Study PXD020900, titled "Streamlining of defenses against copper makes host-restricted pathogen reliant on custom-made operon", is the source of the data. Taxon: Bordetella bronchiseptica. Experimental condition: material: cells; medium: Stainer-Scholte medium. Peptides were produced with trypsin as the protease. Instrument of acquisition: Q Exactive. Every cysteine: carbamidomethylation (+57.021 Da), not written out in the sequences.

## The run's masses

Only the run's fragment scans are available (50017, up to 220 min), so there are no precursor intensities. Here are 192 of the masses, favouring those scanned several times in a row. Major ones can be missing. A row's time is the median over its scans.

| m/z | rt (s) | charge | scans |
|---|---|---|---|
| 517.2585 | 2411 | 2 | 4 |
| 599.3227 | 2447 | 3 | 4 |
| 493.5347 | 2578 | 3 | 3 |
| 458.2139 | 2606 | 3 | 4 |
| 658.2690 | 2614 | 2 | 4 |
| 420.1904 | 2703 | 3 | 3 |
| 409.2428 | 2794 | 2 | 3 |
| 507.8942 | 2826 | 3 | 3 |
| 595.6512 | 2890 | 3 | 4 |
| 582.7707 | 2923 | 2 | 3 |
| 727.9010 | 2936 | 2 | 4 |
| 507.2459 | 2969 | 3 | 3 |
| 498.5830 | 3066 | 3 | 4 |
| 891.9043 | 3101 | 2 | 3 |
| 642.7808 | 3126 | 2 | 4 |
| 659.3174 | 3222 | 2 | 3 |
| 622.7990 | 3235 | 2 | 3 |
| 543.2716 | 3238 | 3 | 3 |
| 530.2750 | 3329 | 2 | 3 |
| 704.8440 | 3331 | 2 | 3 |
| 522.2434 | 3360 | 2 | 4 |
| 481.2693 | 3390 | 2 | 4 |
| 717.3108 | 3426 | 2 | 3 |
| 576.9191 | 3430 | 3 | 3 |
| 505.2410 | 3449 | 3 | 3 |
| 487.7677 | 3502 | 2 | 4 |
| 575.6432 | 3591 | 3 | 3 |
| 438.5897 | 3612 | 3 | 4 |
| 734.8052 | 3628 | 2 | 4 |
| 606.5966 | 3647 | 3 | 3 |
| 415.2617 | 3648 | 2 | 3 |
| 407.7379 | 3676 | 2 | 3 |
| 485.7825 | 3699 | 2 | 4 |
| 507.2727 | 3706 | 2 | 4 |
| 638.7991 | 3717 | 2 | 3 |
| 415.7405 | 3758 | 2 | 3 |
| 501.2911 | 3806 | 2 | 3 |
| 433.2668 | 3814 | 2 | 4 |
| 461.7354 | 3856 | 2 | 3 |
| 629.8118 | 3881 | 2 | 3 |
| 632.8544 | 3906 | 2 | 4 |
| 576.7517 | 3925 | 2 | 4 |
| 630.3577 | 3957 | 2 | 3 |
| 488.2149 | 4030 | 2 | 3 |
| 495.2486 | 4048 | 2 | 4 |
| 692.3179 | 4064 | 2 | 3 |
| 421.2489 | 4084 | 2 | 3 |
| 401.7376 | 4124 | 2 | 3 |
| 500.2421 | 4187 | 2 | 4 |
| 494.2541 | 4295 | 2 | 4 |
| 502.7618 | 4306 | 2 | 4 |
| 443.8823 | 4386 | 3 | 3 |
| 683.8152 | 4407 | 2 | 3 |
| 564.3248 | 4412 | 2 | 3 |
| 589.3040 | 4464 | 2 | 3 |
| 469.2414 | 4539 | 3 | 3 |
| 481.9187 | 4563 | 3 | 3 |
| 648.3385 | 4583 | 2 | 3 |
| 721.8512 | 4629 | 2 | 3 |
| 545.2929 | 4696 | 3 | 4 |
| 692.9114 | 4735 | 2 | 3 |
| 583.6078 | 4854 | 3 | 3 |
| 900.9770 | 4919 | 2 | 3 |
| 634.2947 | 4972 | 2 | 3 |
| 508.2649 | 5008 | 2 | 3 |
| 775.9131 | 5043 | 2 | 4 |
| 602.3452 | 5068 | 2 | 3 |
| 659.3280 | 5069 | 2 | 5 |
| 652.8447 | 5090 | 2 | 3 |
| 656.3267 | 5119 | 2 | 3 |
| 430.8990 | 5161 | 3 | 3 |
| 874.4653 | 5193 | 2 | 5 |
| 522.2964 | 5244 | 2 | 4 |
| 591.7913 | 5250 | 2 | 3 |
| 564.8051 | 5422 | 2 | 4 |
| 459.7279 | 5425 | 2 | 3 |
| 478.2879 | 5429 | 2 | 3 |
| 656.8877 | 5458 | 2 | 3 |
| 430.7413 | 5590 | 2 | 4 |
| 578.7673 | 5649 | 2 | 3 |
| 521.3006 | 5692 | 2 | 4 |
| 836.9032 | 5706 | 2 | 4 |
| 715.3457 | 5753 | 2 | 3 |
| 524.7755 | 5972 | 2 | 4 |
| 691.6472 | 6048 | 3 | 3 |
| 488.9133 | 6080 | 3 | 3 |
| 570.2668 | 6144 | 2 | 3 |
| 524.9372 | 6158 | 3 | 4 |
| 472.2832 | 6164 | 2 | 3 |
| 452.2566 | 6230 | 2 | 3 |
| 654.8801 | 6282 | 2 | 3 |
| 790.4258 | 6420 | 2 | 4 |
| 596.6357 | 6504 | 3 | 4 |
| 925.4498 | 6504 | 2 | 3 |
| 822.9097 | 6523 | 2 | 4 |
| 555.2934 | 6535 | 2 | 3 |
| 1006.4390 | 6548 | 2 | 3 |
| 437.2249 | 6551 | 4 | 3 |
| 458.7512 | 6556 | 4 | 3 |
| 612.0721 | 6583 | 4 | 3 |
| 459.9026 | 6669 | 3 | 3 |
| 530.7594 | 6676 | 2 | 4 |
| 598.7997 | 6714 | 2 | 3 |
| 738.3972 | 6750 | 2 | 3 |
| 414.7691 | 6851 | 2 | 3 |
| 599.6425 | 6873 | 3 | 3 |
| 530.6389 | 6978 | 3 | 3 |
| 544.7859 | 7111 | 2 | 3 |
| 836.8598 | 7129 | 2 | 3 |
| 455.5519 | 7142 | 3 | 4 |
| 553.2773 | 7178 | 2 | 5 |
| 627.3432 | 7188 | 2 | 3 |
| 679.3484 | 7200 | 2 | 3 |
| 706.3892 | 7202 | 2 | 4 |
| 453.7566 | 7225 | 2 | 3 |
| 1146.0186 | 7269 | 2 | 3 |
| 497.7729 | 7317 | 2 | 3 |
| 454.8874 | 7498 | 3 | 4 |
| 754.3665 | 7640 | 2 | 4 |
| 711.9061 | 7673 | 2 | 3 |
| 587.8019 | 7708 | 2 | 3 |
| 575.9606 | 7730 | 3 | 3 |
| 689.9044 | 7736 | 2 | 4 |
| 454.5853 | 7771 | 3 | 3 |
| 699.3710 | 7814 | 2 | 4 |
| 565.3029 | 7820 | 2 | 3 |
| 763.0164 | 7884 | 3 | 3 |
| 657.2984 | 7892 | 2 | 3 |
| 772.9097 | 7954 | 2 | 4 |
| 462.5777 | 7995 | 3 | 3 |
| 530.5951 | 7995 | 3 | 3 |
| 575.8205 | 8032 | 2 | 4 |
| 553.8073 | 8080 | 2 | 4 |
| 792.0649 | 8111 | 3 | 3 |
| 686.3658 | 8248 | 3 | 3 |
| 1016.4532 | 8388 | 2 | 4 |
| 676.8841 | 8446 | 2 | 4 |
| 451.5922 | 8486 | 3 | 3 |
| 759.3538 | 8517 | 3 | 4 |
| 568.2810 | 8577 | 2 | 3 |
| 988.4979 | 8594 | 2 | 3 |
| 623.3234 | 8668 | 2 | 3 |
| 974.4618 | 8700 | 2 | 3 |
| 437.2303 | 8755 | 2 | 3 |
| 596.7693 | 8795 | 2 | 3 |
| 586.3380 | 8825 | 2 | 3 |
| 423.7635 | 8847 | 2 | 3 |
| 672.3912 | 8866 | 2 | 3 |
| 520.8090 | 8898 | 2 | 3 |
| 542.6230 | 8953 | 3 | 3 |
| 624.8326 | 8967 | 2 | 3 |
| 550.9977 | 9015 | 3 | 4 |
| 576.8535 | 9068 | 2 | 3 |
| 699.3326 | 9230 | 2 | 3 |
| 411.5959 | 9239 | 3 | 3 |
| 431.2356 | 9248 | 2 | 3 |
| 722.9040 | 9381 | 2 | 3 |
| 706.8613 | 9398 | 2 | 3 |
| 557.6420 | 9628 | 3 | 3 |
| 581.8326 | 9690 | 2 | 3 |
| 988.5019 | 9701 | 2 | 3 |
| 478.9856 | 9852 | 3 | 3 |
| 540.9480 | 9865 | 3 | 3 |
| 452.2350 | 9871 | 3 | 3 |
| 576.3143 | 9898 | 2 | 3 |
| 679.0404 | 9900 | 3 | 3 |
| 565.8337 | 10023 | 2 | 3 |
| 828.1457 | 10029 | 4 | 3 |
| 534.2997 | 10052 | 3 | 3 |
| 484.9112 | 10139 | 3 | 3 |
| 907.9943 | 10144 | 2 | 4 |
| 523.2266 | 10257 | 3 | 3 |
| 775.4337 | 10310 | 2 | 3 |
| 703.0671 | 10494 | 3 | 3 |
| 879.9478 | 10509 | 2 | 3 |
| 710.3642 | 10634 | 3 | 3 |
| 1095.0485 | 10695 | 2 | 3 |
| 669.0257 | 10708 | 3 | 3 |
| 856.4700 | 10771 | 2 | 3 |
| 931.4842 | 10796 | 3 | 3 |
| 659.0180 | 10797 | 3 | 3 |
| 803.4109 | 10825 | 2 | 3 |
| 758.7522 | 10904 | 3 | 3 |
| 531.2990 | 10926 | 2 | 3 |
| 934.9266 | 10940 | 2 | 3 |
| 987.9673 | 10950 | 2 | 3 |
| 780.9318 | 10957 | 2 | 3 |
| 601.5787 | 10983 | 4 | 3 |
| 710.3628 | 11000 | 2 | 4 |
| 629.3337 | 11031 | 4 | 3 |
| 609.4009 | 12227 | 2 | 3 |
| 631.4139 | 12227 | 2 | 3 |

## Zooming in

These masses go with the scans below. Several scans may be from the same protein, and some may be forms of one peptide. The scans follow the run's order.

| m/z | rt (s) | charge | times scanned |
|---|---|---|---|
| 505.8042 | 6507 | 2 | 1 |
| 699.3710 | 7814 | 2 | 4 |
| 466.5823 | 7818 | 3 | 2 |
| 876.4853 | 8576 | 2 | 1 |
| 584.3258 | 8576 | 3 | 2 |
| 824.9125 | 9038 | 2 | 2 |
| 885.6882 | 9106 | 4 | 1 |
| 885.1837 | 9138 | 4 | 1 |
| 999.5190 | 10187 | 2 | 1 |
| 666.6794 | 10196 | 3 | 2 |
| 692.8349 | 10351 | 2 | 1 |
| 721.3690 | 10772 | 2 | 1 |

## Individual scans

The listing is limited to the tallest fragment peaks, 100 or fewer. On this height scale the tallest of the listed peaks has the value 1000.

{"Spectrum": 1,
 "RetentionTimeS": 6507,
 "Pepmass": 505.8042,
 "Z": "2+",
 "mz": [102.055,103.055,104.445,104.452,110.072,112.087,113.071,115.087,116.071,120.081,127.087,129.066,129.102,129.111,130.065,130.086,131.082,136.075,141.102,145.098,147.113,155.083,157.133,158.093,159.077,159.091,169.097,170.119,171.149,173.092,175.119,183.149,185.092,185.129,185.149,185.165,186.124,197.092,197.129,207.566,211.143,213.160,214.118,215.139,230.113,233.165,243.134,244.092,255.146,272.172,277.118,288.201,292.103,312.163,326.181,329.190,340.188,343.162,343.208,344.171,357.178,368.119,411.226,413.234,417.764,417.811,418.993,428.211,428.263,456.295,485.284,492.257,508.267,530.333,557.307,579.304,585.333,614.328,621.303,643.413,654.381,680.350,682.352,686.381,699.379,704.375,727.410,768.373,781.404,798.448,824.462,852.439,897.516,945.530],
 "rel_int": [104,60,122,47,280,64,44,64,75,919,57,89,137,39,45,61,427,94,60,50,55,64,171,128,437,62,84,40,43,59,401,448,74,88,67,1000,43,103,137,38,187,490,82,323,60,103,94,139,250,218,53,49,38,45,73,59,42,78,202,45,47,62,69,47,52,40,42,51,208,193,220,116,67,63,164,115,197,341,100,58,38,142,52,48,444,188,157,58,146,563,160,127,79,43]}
Assignments: 102.055 is immonium E, 112.087 is immonium R-NH3, 158.093 is y1-NH3, 175.119 is y1, 185.165 is a2, 213.160 is b2, 255.146 is y2-NH3, 272.172 is y2, 326.181 is y3-NH3, 343.162 is internal-VNE, 343.208 is y3, 357.178 is internal-NEI, 411.226 is internal-EIAP, 428.211 is internal-NEIA, 456.295 is y4, 585.333 is y5, 682.352 is y6-NH3, 699.379 is y6, 798.448 is y7, 897.516 is y8
Plausible peptides:
- LVVNEIAPR - 99%
Source protein: N5-carboxyaminoimidazole ribonucleotide synthase (purK, A0A0H3LPK0)

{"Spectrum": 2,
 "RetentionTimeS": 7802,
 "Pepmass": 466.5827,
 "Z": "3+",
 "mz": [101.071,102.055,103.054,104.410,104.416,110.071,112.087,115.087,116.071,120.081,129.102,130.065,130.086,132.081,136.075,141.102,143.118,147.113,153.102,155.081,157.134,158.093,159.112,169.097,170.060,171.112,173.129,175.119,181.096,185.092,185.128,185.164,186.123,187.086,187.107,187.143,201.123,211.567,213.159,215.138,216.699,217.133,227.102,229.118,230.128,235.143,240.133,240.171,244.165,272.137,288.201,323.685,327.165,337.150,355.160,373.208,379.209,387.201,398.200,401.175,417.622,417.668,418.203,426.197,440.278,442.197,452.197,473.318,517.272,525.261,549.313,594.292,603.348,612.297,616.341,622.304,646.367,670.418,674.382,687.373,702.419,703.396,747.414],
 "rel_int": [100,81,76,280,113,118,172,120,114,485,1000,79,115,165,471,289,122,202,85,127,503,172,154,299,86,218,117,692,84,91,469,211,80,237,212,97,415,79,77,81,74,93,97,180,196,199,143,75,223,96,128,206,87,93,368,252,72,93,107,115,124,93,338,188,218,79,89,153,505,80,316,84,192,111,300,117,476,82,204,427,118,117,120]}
Assignments: 101.071 is immonium Q, 112.087 is immonium R-NH3, 158.093 is y1-NH3, 159.112 is a2, 169.097 is b2-H2O, 175.119 is y1, 187.107 is b2, 240.133 is internal-PAA, 272.137 is y2-H2O, 327.165 is internal-SPAA, 355.160 is internal-PAAD, 401.175 is y3-NH3, 418.203 is y3, 426.197 is internal-PAADA, 517.272 is y4, 594.292 is b7-H2O, 612.297 is b7, 616.341 is y5, 687.373 is y6
Plausible peptides:
- VSPAADAVAVVQDR - 99%
Source protein: N5-carboxyaminoimidazole ribonucleotide synthase (purK, A0A0H3LPK0)

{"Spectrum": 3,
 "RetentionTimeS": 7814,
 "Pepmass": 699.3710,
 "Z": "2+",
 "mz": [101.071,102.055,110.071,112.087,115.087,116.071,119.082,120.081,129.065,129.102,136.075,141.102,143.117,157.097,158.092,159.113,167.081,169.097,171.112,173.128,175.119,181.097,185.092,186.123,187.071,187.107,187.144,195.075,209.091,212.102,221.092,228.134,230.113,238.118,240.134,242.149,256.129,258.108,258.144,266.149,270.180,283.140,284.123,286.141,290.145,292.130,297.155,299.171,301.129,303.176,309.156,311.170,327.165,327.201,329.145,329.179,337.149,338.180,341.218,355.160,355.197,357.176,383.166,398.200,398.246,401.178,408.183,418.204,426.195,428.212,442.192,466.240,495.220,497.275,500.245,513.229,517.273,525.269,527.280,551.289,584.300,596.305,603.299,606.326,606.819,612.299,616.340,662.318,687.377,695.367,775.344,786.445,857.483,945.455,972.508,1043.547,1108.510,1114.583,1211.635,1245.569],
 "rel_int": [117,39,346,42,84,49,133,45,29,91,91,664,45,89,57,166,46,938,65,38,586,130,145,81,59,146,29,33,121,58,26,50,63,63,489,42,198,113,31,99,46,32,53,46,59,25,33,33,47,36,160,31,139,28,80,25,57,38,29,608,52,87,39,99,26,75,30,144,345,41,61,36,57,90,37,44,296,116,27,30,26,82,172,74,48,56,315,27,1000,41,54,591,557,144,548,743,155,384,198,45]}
The same neutral mass as scan 2, at another charge and at about the same time. The peaks in common include that scan's b2, b7, y1, y3, y4, y5 and y6.
Assignments: 101.071 is immonium Q, 112.087 is immonium R-NH3, 143.117 is internal-AV-CO, 157.097 is internal-SP-CO, 158.092 is y1-NH3, 159.113 is a2, 167.081 is internal-SP-H2O, 169.097 is b2-H2O, 171.112 is internal-AV, 175.119 is y1, 185.092 is internal-SP, 187.071 is internal-AD, 187.107 is b2, 228.134 is internal-VQ, 238.118 is internal-SPA-H2O, 240.134 is internal-PAA, 242.149 is internal-AVA, 256.129 is internal-SPA, 258.108 is internal-AAD, 266.149 is b3-H2O, 270.180 is internal-VAV, 286.141 is internal-DAV, 290.145 is y2, 327.165 is internal-SPAA, 327.201 is a4, 329.145 is internal-AADA, 341.218 is internal-AVAV, 355.160 is internal-PAAD, 355.197 is b4, 357.176 is internal-ADAV, 401.178 is y3-NH3, 418.204 is y3, 426.195 is internal-PAADA, 500.245 is y4-NH3, 517.273 is y4, 525.269 is internal-PAADAV, 584.300 is a7, 606.326 is y12^2, 612.299 is b7, 616.340 is y5, 687.377 is y6, 786.445 is y7, 857.483 is y8, 972.508 is y9, 1043.547 is y10, 1114.583 is y11, 1211.635 is y12
Plausible peptides:
- VSPAADAVAVVQDR - 99%
Source protein: N5-carboxyaminoimidazole ribonucleotide synthase (purK, A0A0H3LPK0)

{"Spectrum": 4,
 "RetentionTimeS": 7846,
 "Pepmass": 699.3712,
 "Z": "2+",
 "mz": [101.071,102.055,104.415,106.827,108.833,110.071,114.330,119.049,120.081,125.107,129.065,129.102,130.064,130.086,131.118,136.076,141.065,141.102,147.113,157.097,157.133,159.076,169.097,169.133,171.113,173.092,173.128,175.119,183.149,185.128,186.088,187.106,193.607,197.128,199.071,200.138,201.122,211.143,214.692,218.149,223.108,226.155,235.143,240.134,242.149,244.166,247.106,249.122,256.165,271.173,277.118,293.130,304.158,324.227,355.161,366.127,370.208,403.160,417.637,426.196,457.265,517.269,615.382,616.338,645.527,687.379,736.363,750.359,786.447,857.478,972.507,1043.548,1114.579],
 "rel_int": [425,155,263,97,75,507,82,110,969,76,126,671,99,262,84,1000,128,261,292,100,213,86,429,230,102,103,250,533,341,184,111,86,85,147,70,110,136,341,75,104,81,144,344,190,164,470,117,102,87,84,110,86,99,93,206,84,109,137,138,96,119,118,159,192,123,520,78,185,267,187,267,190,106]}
Same precursor as scan 3. Recurring here: scan 3's y4, y5, y6, y7, y8, y9, y10 and y11.
Assignments: 101.071 is immonium Q, 169.097 is b2-H2O, 175.119 is y1, 187.106 is b2, 256.165 is a3, 517.269 is y4, 616.338 is y5, 687.379 is y6, 786.447 is y7, 857.478 is y8, 972.507 is y9, 1043.548 is y10, 1114.579 is y11
Plausible peptides:
- VSPAADAVAVVQDR - 99%
Source protein: N5-carboxyaminoimidazole ribonucleotide synthase (purK, A0A0H3LPK0)

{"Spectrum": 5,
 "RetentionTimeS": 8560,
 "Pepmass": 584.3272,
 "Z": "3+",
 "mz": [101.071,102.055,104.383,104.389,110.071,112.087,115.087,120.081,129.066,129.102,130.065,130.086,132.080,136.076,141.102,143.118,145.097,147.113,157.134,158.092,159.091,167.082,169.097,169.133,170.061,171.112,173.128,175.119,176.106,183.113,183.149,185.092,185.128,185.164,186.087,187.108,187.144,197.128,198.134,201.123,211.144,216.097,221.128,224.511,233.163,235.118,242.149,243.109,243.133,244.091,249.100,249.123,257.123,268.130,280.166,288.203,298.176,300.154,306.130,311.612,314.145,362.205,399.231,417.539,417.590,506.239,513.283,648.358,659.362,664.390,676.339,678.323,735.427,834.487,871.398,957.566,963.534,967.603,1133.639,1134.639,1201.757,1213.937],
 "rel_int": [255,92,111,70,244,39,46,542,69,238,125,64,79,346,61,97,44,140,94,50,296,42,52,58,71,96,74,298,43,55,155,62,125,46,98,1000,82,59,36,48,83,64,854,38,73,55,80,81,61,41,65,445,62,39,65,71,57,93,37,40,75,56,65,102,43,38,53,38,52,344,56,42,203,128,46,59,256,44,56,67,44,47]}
Assignments: 101.071 is immonium Q, 102.055 is immonium E, 110.071 is immonium H, 112.087 is immonium R-NH3, 120.081 is immonium F, 158.092 is y1-NH3, 175.119 is y1, 221.128 is a2, 242.149 is internal-IAG, 243.109 is internal-GQG, 249.123 is b2, 257.123 is internal-AGQ, 288.203 is y2, 300.154 is internal-GIE, 314.145 is internal-AGQG, 362.205 is b3, 664.390 is y6, 735.427 is y7, 834.487 is y8, 963.534 is y9, 1133.639 is y11, 1134.639 is y11 isotope
Plausible peptides:
- TFIAGQGIEVAPHAAIR - 99%
Source protein: N5-carboxyaminoimidazole ribonucleotide synthase (purK, A0A0H3LPK0)

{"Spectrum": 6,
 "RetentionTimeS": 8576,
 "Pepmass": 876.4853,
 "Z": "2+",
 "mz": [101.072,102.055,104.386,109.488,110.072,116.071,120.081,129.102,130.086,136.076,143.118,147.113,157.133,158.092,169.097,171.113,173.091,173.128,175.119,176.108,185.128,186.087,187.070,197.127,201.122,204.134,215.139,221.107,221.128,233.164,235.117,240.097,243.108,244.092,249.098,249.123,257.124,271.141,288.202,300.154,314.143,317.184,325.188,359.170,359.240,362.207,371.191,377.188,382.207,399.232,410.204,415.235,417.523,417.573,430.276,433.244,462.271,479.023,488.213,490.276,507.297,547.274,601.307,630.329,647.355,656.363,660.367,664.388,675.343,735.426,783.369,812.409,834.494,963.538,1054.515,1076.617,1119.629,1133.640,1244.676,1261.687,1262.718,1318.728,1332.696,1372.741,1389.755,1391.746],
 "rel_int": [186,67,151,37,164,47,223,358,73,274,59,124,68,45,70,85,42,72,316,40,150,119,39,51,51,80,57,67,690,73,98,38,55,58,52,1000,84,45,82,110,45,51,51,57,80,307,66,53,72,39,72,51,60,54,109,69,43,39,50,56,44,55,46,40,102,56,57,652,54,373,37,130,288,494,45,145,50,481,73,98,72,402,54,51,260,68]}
Assignments: 101.072 is immonium Q, 102.055 is immonium E, 110.072 is immonium H, 120.081 is immonium F, 143.118 is internal-GI-CO, 157.133 is internal-IA-CO, 158.092 is y1-NH3, 169.097 is internal-AP, 171.113 is internal-GI, 175.119 is y1, 185.128 is internal-IA, 186.087 is internal-GQ, 221.128 is a2, 235.117 is internal-PH, 243.108 is internal-GQG, 249.123 is b2, 257.124 is internal-AGQ, 288.202 is y2, 300.154 is internal-GIE, 314.143 is internal-AGQG, 359.240 is y3, 362.207 is b3, 415.235 is b4-H2O, 430.276 is y4, 433.244 is b4, 490.276 is internal-PHAAI, 647.355 is y6-NH3, 664.388 is y6, 675.343 is b7, 735.426 is y7, 834.494 is y8, 963.538 is y9, 1076.617 is y10, 1133.640 is y11, 1244.676 is y12-NH3, 1261.687 is y12, 1318.728 is y13, 1372.741 is y14-NH3, 1389.755 is y14
Plausible peptides:
- TFIAGQGIEVAPHAAIR at M+1 - 99%
Source protein: N5-carboxyaminoimidazole ribonucleotide synthase (purK, A0A0H3LPK0)

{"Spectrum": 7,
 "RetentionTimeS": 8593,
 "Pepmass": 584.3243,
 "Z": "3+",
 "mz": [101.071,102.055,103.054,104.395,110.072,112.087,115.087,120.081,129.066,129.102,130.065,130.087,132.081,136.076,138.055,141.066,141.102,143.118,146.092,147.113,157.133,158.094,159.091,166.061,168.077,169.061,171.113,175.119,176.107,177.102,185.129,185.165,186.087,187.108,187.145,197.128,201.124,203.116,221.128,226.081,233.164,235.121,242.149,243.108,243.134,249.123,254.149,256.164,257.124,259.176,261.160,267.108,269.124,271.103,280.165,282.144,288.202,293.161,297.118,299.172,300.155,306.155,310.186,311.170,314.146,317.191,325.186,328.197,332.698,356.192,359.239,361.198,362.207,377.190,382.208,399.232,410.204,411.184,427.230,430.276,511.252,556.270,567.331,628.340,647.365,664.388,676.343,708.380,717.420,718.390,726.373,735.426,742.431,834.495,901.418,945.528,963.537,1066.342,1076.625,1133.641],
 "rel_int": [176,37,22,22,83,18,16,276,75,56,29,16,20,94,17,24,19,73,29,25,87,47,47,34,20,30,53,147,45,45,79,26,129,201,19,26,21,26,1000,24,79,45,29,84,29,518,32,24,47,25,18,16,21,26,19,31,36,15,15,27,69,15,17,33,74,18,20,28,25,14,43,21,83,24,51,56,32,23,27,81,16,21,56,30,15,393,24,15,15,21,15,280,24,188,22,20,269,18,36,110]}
The same precursor as scan 5. Recurring here: scan 5's b3, y1, y2, y6, y7, y8, y9 and y11.
Assignments: 101.071 is immonium Q, 102.055 is immonium E, 110.072 is immonium H, 112.087 is immonium R-NH3, 120.081 is immonium F, 129.066 is internal-AG, 143.118 is internal-GI-CO, 157.133 is internal-IA-CO, 158.094 is y1-NH3, 171.113 is internal-GI, 175.119 is y1, 185.129 is internal-IA, 186.087 is internal-GQ, 221.128 is a2, 233.164 is internal-FI-CO, 235.121 is internal-PH, 242.149 is internal-IAG, 243.108 is internal-GQG, 243.134 is internal-IE, 249.123 is b2, 256.164 is internal-AAI, 257.124 is internal-AGQ, 261.160 is internal-FI, 282.144 is internal-GIE-H2O, 288.202 is y2, 299.172 is internal-QGI, 300.155 is internal-GIE, 306.155 is internal-APH, 314.146 is internal-AGQG, 332.698 is y6^2, 356.192 is internal-GQGI, 359.239 is y3, 362.207 is b3, 377.190 is internal-APHA, 430.276 is y4, 567.331 is y5, 647.365 is y6-NH3, 664.388 is y6, 735.426 is y7, 834.495 is y8, 945.528 is y9-H2O, 963.537 is y9, 1076.625 is y10, 1133.641 is y11
Plausible peptides:
- TFIAGQGIEVAPHAAIR - 99%
Source protein: N5-carboxyaminoimidazole ribonucleotide synthase (purK, A0A0H3LPK0)

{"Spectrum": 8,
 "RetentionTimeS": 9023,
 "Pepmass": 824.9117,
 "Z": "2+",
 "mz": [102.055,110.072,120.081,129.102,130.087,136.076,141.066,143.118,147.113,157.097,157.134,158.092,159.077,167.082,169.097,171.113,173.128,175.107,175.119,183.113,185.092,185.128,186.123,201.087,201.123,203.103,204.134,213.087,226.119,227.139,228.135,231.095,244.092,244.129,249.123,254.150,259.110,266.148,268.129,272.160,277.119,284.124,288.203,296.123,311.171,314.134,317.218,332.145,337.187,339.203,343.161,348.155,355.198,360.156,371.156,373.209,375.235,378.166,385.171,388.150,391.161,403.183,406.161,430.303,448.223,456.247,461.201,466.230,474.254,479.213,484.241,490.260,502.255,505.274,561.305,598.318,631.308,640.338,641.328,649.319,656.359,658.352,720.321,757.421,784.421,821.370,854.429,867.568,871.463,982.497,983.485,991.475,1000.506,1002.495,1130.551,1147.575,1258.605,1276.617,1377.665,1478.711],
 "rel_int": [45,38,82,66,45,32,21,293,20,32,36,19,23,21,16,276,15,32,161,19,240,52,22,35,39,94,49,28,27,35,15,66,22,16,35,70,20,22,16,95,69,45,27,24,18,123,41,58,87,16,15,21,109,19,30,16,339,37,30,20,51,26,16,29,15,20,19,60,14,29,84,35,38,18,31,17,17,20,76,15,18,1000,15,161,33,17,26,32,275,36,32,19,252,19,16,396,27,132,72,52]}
Assignments: 102.055 is immonium E, 120.081 is immonium F, 143.118 is a2, 158.092 is y1-NH3, 169.097 is internal-PA, 171.113 is b2, 173.128 is internal-VT-CO, 175.107 is internal-TT-CO, 175.119 is y1, 183.113 is internal-VT-H2O, 185.092 is internal-TT-H2O, 201.123 is internal-VT, 203.103 is internal-TT, 213.087 is internal-TE-H2O, 231.095 is internal-TE, 244.092 is internal-EN, 249.123 is internal-EF-CO, 254.150 is b3-H2O, 259.110 is internal-EF-H2O, 272.160 is b3, 277.119 is internal-EF, 284.124 is internal-PAD, 288.203 is y2, 311.171 is internal-NVP, 314.134 is internal-TTE-H2O, 332.145 is internal-TTE, 343.161 is internal-ENV, 355.198 is b4-H2O, 360.156 is internal-TEF-H2O, 371.156 is internal-PADS, 373.209 is b4, 375.235 is y3, 378.166 is internal-TEF, 388.150 is internal-EFE-H2O, 391.161 is internal-FEN, 406.161 is internal-EFE, 474.254 is a5, 479.213 is internal-TTEF, 484.241 is b5-H2O, 490.260 is y4, 502.255 is b5, 561.305 is y5, 631.308 is b6-H2O, 640.338 is y6-H2O, 641.328 is y6-NH3, 649.319 is b6, 658.352 is y6, 757.421 is y7, 854.429 is y8-NH3, 871.463 is y8, 982.497 is y9-H2O, 983.485 is y9-NH3, 991.475 is b9, 1000.506 is y9, 1130.551 is y10-NH3, 1147.575 is y10, 1258.605 is y11-H2O, 1276.617 is y11, 1377.665 is y12, 1478.711 is y13
Plausible peptides:
- AVTTEFENVPADSLR - 99%
Source protein: N5-carboxyaminoimidazole ribonucleotide synthase (purK, A0A0H3LPK0)

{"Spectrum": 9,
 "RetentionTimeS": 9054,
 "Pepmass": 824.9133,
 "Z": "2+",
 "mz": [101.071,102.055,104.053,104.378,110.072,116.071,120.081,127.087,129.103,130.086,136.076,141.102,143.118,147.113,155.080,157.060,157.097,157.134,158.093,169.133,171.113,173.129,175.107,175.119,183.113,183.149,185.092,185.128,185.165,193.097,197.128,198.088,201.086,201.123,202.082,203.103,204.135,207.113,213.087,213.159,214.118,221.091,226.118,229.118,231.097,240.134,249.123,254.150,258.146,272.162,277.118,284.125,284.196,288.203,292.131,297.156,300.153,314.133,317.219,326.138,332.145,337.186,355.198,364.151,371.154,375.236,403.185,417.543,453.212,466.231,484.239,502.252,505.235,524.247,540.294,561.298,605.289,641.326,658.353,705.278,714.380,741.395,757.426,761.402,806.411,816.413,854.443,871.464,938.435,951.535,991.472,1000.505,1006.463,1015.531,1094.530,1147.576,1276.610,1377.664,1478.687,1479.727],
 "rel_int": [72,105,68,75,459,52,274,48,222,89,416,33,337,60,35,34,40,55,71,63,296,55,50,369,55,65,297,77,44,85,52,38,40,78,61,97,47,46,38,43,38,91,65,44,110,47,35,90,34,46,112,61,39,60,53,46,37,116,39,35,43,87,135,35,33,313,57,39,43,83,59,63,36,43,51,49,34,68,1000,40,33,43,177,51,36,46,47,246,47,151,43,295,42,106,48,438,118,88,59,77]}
Same precursor as scan 8. Recurring here: scan 8's y5, y6, y7, y8, y9, y10, y11 and y12.
Assignments: 102.055 is immonium E, 120.081 is immonium F, 143.118 is a2, 158.093 is y1-NH3, 169.133 is internal-VP-CO, 171.113 is b2, 173.129 is internal-VT-CO, 175.107 is internal-TT-CO, 175.119 is y1, 183.113 is internal-VT-H2O, 185.092 is internal-TT-H2O, 197.128 is internal-VP, 201.123 is internal-VT, 203.103 is internal-TT, 213.087 is internal-TE-H2O, 214.118 is internal-NV, 231.097 is internal-TE, 249.123 is internal-EF-CO, 254.150 is b3-H2O, 272.162 is b3, 277.118 is internal-EF, 284.125 is internal-PAD, 288.203 is y2, 314.133 is internal-TTE-H2O, 332.145 is internal-TTE, 355.198 is b4-H2O, 371.154 is internal-PADS, 375.236 is y3, 484.239 is b5-H2O, 502.252 is b5, 561.298 is y5, 641.326 is y6-NH3, 658.353 is y6, 757.426 is y7, 854.443 is y8-NH3, 871.464 is y8, 991.472 is b9, 1000.505 is y9, 1147.576 is y10, 1276.610 is y11, 1377.664 is y12
Plausible peptides:
- AVTTEFENVPADSLR - 99%
Source protein: N5-carboxyaminoimidazole ribonucleotide synthase (purK, A0A0H3LPK0)

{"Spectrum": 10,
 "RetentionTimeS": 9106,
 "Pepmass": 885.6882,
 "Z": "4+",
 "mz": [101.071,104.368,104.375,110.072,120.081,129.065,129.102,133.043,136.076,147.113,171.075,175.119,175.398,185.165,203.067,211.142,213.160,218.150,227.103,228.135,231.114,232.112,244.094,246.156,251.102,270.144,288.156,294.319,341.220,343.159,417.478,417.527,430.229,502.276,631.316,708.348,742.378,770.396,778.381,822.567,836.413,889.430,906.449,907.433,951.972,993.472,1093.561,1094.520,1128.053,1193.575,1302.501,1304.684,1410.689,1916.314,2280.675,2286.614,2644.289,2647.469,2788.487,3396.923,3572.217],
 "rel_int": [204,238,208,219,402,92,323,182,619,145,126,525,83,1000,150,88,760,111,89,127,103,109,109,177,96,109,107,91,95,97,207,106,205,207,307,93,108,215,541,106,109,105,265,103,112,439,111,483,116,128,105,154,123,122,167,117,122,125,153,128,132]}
Assignments: 101.071 is immonium Q, 110.072 is immonium H, 120.081 is immonium F, 133.043 is immonium C(cam), 136.076 is immonium Y, 175.119 is y1, 185.165 is a2, 213.160 is b2, 244.094 is internal-NE, 246.156 is y2, 270.144 is internal-VTS-H2O, 288.156 is internal-VTS, 343.159 is internal-VNE, 502.276 is y4, 631.316 is y5, 778.381 is y6, 906.449 is y7, 993.472 is y8, 1094.520 is y9, 1193.575 is y10
Plausible peptides:
- LVVNEIAPRPHNSGHYTIDACVTSQFEQQAR at M+2 - 40%
- LVVNEIAPRPHN[Deamidated]SGHYTIDACVTSQFEQQAR at M+1 - 25%
- LVVN[Deamidated]EIAPRPHNSGHYTIDACVTSQFEQQAR at M+1 - 25%
Deamidation and a 13C precursor both add about 1 Da.
Source protein: N5-carboxyaminoimidazole ribonucleotide synthase (purK, A0A0H3LPK0)

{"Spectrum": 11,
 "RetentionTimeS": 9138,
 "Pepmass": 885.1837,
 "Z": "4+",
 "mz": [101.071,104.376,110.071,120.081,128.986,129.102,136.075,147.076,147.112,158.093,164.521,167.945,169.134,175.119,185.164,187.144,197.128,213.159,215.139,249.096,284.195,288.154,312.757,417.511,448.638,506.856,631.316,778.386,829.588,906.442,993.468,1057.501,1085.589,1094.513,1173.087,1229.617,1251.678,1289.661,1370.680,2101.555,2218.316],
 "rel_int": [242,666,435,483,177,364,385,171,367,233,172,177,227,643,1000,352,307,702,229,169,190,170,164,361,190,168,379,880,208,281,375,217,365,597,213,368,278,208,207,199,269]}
Assignments: 101.071 is immonium Q, 110.071 is immonium H, 120.081 is immonium F, 136.075 is immonium Y, 158.093 is y1-NH3, 175.119 is y1, 185.164 is a2, 187.144 is internal-TI-CO, 197.128 is internal-TI-H2O, 213.159 is b2, 215.139 is internal-TI, 288.154 is internal-VTS, 631.316 is y5, 778.386 is y6, 906.442 is y7, 993.468 is y8, 1094.513 is y9, 1173.087 is b21^2
Plausible peptides:
- LVVNEIAPRPHNSGHYTIDACVTSQFEQQAR - 90%
Source protein: N5-carboxyaminoimidazole ribonucleotide synthase (purK, A0A0H3LPK0)

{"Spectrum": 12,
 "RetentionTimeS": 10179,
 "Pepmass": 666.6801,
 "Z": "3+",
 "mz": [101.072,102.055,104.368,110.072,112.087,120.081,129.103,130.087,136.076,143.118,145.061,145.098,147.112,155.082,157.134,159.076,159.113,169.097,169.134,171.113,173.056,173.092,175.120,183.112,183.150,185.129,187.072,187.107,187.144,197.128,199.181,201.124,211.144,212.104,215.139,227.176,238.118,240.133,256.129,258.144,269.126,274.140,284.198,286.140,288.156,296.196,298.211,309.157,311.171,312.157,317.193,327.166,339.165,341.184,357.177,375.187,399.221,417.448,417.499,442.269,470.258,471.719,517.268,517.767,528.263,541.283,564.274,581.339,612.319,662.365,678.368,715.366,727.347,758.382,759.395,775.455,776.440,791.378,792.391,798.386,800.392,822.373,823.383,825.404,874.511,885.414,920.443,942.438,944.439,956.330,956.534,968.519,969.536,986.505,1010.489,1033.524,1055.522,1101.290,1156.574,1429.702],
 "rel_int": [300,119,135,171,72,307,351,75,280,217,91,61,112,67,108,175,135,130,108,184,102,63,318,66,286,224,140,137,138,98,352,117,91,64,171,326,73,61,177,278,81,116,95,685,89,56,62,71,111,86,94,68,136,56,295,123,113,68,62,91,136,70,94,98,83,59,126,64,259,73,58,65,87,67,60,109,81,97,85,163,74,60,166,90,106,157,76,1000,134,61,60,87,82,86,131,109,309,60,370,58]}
Assignments: 110.072 is immonium H, 112.087 is immonium R-NH3, 145.061 is a2, 173.056 is b2, 175.120 is y1, 256.129 is internal-VSS-H2O, 258.144 is a3, 274.140 is internal-VSS, 284.198 is internal-GIL, 286.140 is b3, 288.156 is internal-SVT, 298.211 is internal-ILA, 317.193 is y3, 375.187 is internal-SSVT, 399.221 is b4, 442.269 is a5, 470.258 is b5, 471.719 is y10^2, 528.263 is y11^2, 541.283 is y5, 612.319 is y6, 715.366 is y15^2, 727.347 is y7, 798.386 is y8, 885.414 is y9, 942.438 is y10, 1055.522 is y11, 1156.574 is y12, 1429.702 is y15
Plausible peptides:
- DGILAVSSVTLGSADASHAAR - 99%
Source protein: N5-carboxyaminoimidazole ribonucleotide synthase (purK, A0A0H3LPK0)

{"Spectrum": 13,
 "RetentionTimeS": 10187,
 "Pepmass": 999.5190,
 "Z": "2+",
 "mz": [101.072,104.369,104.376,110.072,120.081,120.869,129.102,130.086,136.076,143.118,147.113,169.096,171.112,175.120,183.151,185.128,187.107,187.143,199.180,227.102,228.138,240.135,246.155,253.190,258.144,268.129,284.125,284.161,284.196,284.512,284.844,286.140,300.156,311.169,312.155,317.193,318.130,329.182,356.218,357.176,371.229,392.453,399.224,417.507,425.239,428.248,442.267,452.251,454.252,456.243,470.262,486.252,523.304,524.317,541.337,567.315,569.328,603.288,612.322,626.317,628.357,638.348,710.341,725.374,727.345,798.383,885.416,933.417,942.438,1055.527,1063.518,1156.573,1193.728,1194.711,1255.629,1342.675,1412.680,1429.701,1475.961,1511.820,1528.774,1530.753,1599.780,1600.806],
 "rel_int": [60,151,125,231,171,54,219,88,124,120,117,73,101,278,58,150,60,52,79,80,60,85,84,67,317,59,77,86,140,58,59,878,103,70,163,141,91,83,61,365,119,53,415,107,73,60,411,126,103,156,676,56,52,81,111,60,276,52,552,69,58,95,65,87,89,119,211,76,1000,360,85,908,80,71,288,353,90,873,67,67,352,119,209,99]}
The same neutral mass as scan 12, in a different charge state and at about the same time. The peaks in common include that scan's y6, y7, y8, y9, y10, y11, y12 and y15.
Assignments: 110.072 is immonium H, 143.118 is internal-GI-CO, 169.096 is internal-VS-H2O, 171.112 is internal-GI, 175.120 is y1, 185.128 is internal-LA, 187.107 is internal-VS, 246.155 is y2, 258.144 is a3, 268.129 is b3-H2O, 284.196 is internal-GIL, 286.140 is b3, 317.193 is y3, 329.182 is internal-LGSA, 371.229 is a4, 399.224 is b4, 442.267 is a5, 452.251 is b5-H2O, 454.252 is y4, 470.262 is b5, 541.337 is a6, 569.328 is b6, 612.322 is y6, 638.348 is b7-H2O, 725.374 is b8-H2O, 727.345 is y7, 798.383 is y8, 885.416 is y9, 942.438 is y10, 1055.527 is y11, 1156.573 is y12, 1255.629 is y13, 1342.675 is y14, 1412.680 is y15-NH3, 1429.701 is y15, 1528.774 is y16
Plausible peptides:
- DGILAVSSVTLGSADASHAAR - 99%
Source protein: N5-carboxyaminoimidazole ribonucleotide synthase (purK, A0A0H3LPK0)

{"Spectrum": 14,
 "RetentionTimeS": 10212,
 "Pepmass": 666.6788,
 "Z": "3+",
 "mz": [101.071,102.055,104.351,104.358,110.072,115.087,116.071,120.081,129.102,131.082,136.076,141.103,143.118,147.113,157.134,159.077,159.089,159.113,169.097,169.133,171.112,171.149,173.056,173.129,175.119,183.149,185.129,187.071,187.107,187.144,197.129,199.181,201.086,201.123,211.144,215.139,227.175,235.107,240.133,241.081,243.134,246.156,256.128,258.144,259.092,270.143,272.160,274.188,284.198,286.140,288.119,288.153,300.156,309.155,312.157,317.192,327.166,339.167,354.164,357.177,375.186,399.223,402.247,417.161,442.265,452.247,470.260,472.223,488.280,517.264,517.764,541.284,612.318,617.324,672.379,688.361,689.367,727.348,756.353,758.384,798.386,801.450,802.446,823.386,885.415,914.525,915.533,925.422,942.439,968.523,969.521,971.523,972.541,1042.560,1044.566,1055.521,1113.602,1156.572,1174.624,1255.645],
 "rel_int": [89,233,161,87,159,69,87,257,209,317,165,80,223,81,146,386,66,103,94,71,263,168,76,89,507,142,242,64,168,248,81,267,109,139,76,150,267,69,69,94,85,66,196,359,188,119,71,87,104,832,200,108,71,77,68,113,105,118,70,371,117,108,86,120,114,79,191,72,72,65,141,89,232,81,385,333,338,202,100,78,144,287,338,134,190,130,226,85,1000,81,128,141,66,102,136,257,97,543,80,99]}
Same precursor as scan 12. Recurring here: scan 12's y5, y6, y7, y8, y9, y10, y11 and y12.
Assignments: 110.072 is immonium H, 173.056 is b2, 175.119 is y1, 246.156 is y2, 258.144 is a3, 270.143 is internal-SVT-H2O, 272.160 is internal-TLG, 284.198 is internal-GIL, 286.140 is b3, 288.153 is internal-SVT, 317.192 is y3, 375.186 is internal-SSVT, 399.223 is b4, 442.265 is a5, 452.247 is b5-H2O, 470.260 is b5, 541.284 is y5, 612.318 is y6, 727.348 is y7, 798.386 is y8, 885.415 is y9, 942.439 is y10, 1055.521 is y11, 1156.572 is y12, 1255.645 is y13
Plausible peptides:
- DGILAVSSVTLGSADASHAAR - 99%
Source protein: N5-carboxyaminoimidazole ribonucleotide synthase (purK, A0A0H3LPK0)

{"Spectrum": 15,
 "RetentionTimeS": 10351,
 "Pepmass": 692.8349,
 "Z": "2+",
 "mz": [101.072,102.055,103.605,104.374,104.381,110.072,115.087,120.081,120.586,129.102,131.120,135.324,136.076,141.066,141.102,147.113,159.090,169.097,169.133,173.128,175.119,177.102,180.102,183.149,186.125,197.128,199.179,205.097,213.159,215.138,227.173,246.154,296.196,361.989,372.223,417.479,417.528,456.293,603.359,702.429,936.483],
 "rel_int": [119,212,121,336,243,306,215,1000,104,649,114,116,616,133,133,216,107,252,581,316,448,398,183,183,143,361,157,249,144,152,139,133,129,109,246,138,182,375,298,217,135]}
Assignments: 120.081 is immonium F, 175.119 is y1, 177.102 is a2, 205.097 is b2, 246.154 is y2, 456.293 is y4, 603.359 is y5, 702.429 is y6
Plausible peptides:
- GFDGASM[Oxidation]VFPIAR at M+1 - 90%
Source protein: N5-carboxyaminoimidazole ribonucleotide synthase (purK, A0A0H3LPK0)

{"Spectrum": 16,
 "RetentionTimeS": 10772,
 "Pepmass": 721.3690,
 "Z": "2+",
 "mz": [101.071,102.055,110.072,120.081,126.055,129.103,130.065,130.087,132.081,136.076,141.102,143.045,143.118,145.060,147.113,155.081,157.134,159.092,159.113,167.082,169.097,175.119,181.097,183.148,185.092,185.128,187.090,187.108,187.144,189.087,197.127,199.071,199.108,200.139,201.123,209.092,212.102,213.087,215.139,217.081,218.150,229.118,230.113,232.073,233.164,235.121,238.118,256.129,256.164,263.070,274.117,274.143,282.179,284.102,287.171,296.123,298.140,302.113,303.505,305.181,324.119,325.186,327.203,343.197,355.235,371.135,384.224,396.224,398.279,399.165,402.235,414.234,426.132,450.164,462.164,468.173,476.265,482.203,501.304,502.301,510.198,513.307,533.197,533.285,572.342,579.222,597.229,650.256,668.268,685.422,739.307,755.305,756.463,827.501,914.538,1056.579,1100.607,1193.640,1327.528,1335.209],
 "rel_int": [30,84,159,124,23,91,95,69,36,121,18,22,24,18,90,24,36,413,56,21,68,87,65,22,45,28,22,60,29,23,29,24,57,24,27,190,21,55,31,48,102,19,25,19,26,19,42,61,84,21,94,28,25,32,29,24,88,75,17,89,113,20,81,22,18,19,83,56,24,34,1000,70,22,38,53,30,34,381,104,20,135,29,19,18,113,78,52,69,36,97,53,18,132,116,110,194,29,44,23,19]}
Assignments: 102.055 is a1, 129.103 is y1-H2O, 130.087 is y1-NH3, 147.113 is y1, 157.134 is internal-AL-CO, 159.092 is immonium W, 167.082 is internal-PS-H2O, 185.092 is internal-PS, 185.128 is internal-AL, 197.127 is internal-VP, 199.108 is a2, 200.139 is y2-H2O, 201.123 is y2-NH3, 209.092 is b2-H2O, 212.102 is internal-SAA-H2O, 213.087 is internal-PD, 218.150 is y2, 230.113 is internal-SAA, 238.118 is internal-PSA-H2O, 256.129 is internal-PSA, 256.164 is internal-AAL, 274.117 is internal-WS, 287.171 is y3-H2O, 302.113 is internal-DW, 305.181 is y3, 324.119 is b3-H2O, 327.203 is internal-AALA, 343.197 is internal-SAAL, 355.235 is internal-ALAV, 384.224 is y4-H2O, 399.165 is internal-PDW, 402.235 is y4, 501.304 is y5, 510.198 is b4-H2O, 572.342 is y6, 597.229 is b5-H2O, 668.268 is b6-H2O, 685.422 is y7, 739.307 is b7-H2O, 756.463 is y8, 827.501 is y9, 914.538 is y10, 1100.607 is y11
Plausible peptides:
- EPDWSAALAVPSAK - 99%
Source protein: N5-carboxyaminoimidazole ribonucleotide synthase (purK, A0A0H3LPK0)

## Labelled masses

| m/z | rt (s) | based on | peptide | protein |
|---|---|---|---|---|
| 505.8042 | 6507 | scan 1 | LVVNEIAPR | purK |
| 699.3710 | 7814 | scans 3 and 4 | VSPAADAVAVVQDR | purK |
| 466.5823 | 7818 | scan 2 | VSPAADAVAVVQDR | purK |
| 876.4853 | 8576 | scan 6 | TFIAGQGIEVAPHAAIR at M+1 | purK |
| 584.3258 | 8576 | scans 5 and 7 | TFIAGQGIEVAPHAAIR | purK |
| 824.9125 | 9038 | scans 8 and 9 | AVTTEFENVPADSLR | purK |
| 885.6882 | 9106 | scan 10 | LVVNEIAPRPHNSGHYTIDACVTSQFEQQAR at M+2 (uncertain) | purK |
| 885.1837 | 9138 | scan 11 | LVVNEIAPRPHNSGHYTIDACVTSQFEQQAR | purK |
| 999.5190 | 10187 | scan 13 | DGILAVSSVTLGSADASHAAR | purK |
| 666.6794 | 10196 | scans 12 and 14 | DGILAVSSVTLGSADASHAAR | purK |
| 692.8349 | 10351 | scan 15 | GFDGASM[Oxidation]VFPIAR at M+1 | purK |
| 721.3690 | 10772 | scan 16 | EPDWSAALAVPSAK | purK |

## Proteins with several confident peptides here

- Scans 1, 2, 3, 4, 5, 6, 7, 8, 9, 10, 11, 12, 13, 14, 15 and 16: 8 peptides of N5-carboxyaminoimidazole ribonucleotide synthase (purK, A0A0H3LPK0). These scans cover residues 77-91, 99-112, 117-133, 202-214, 219-239, 272-302 and 338-351 of its 396 residues.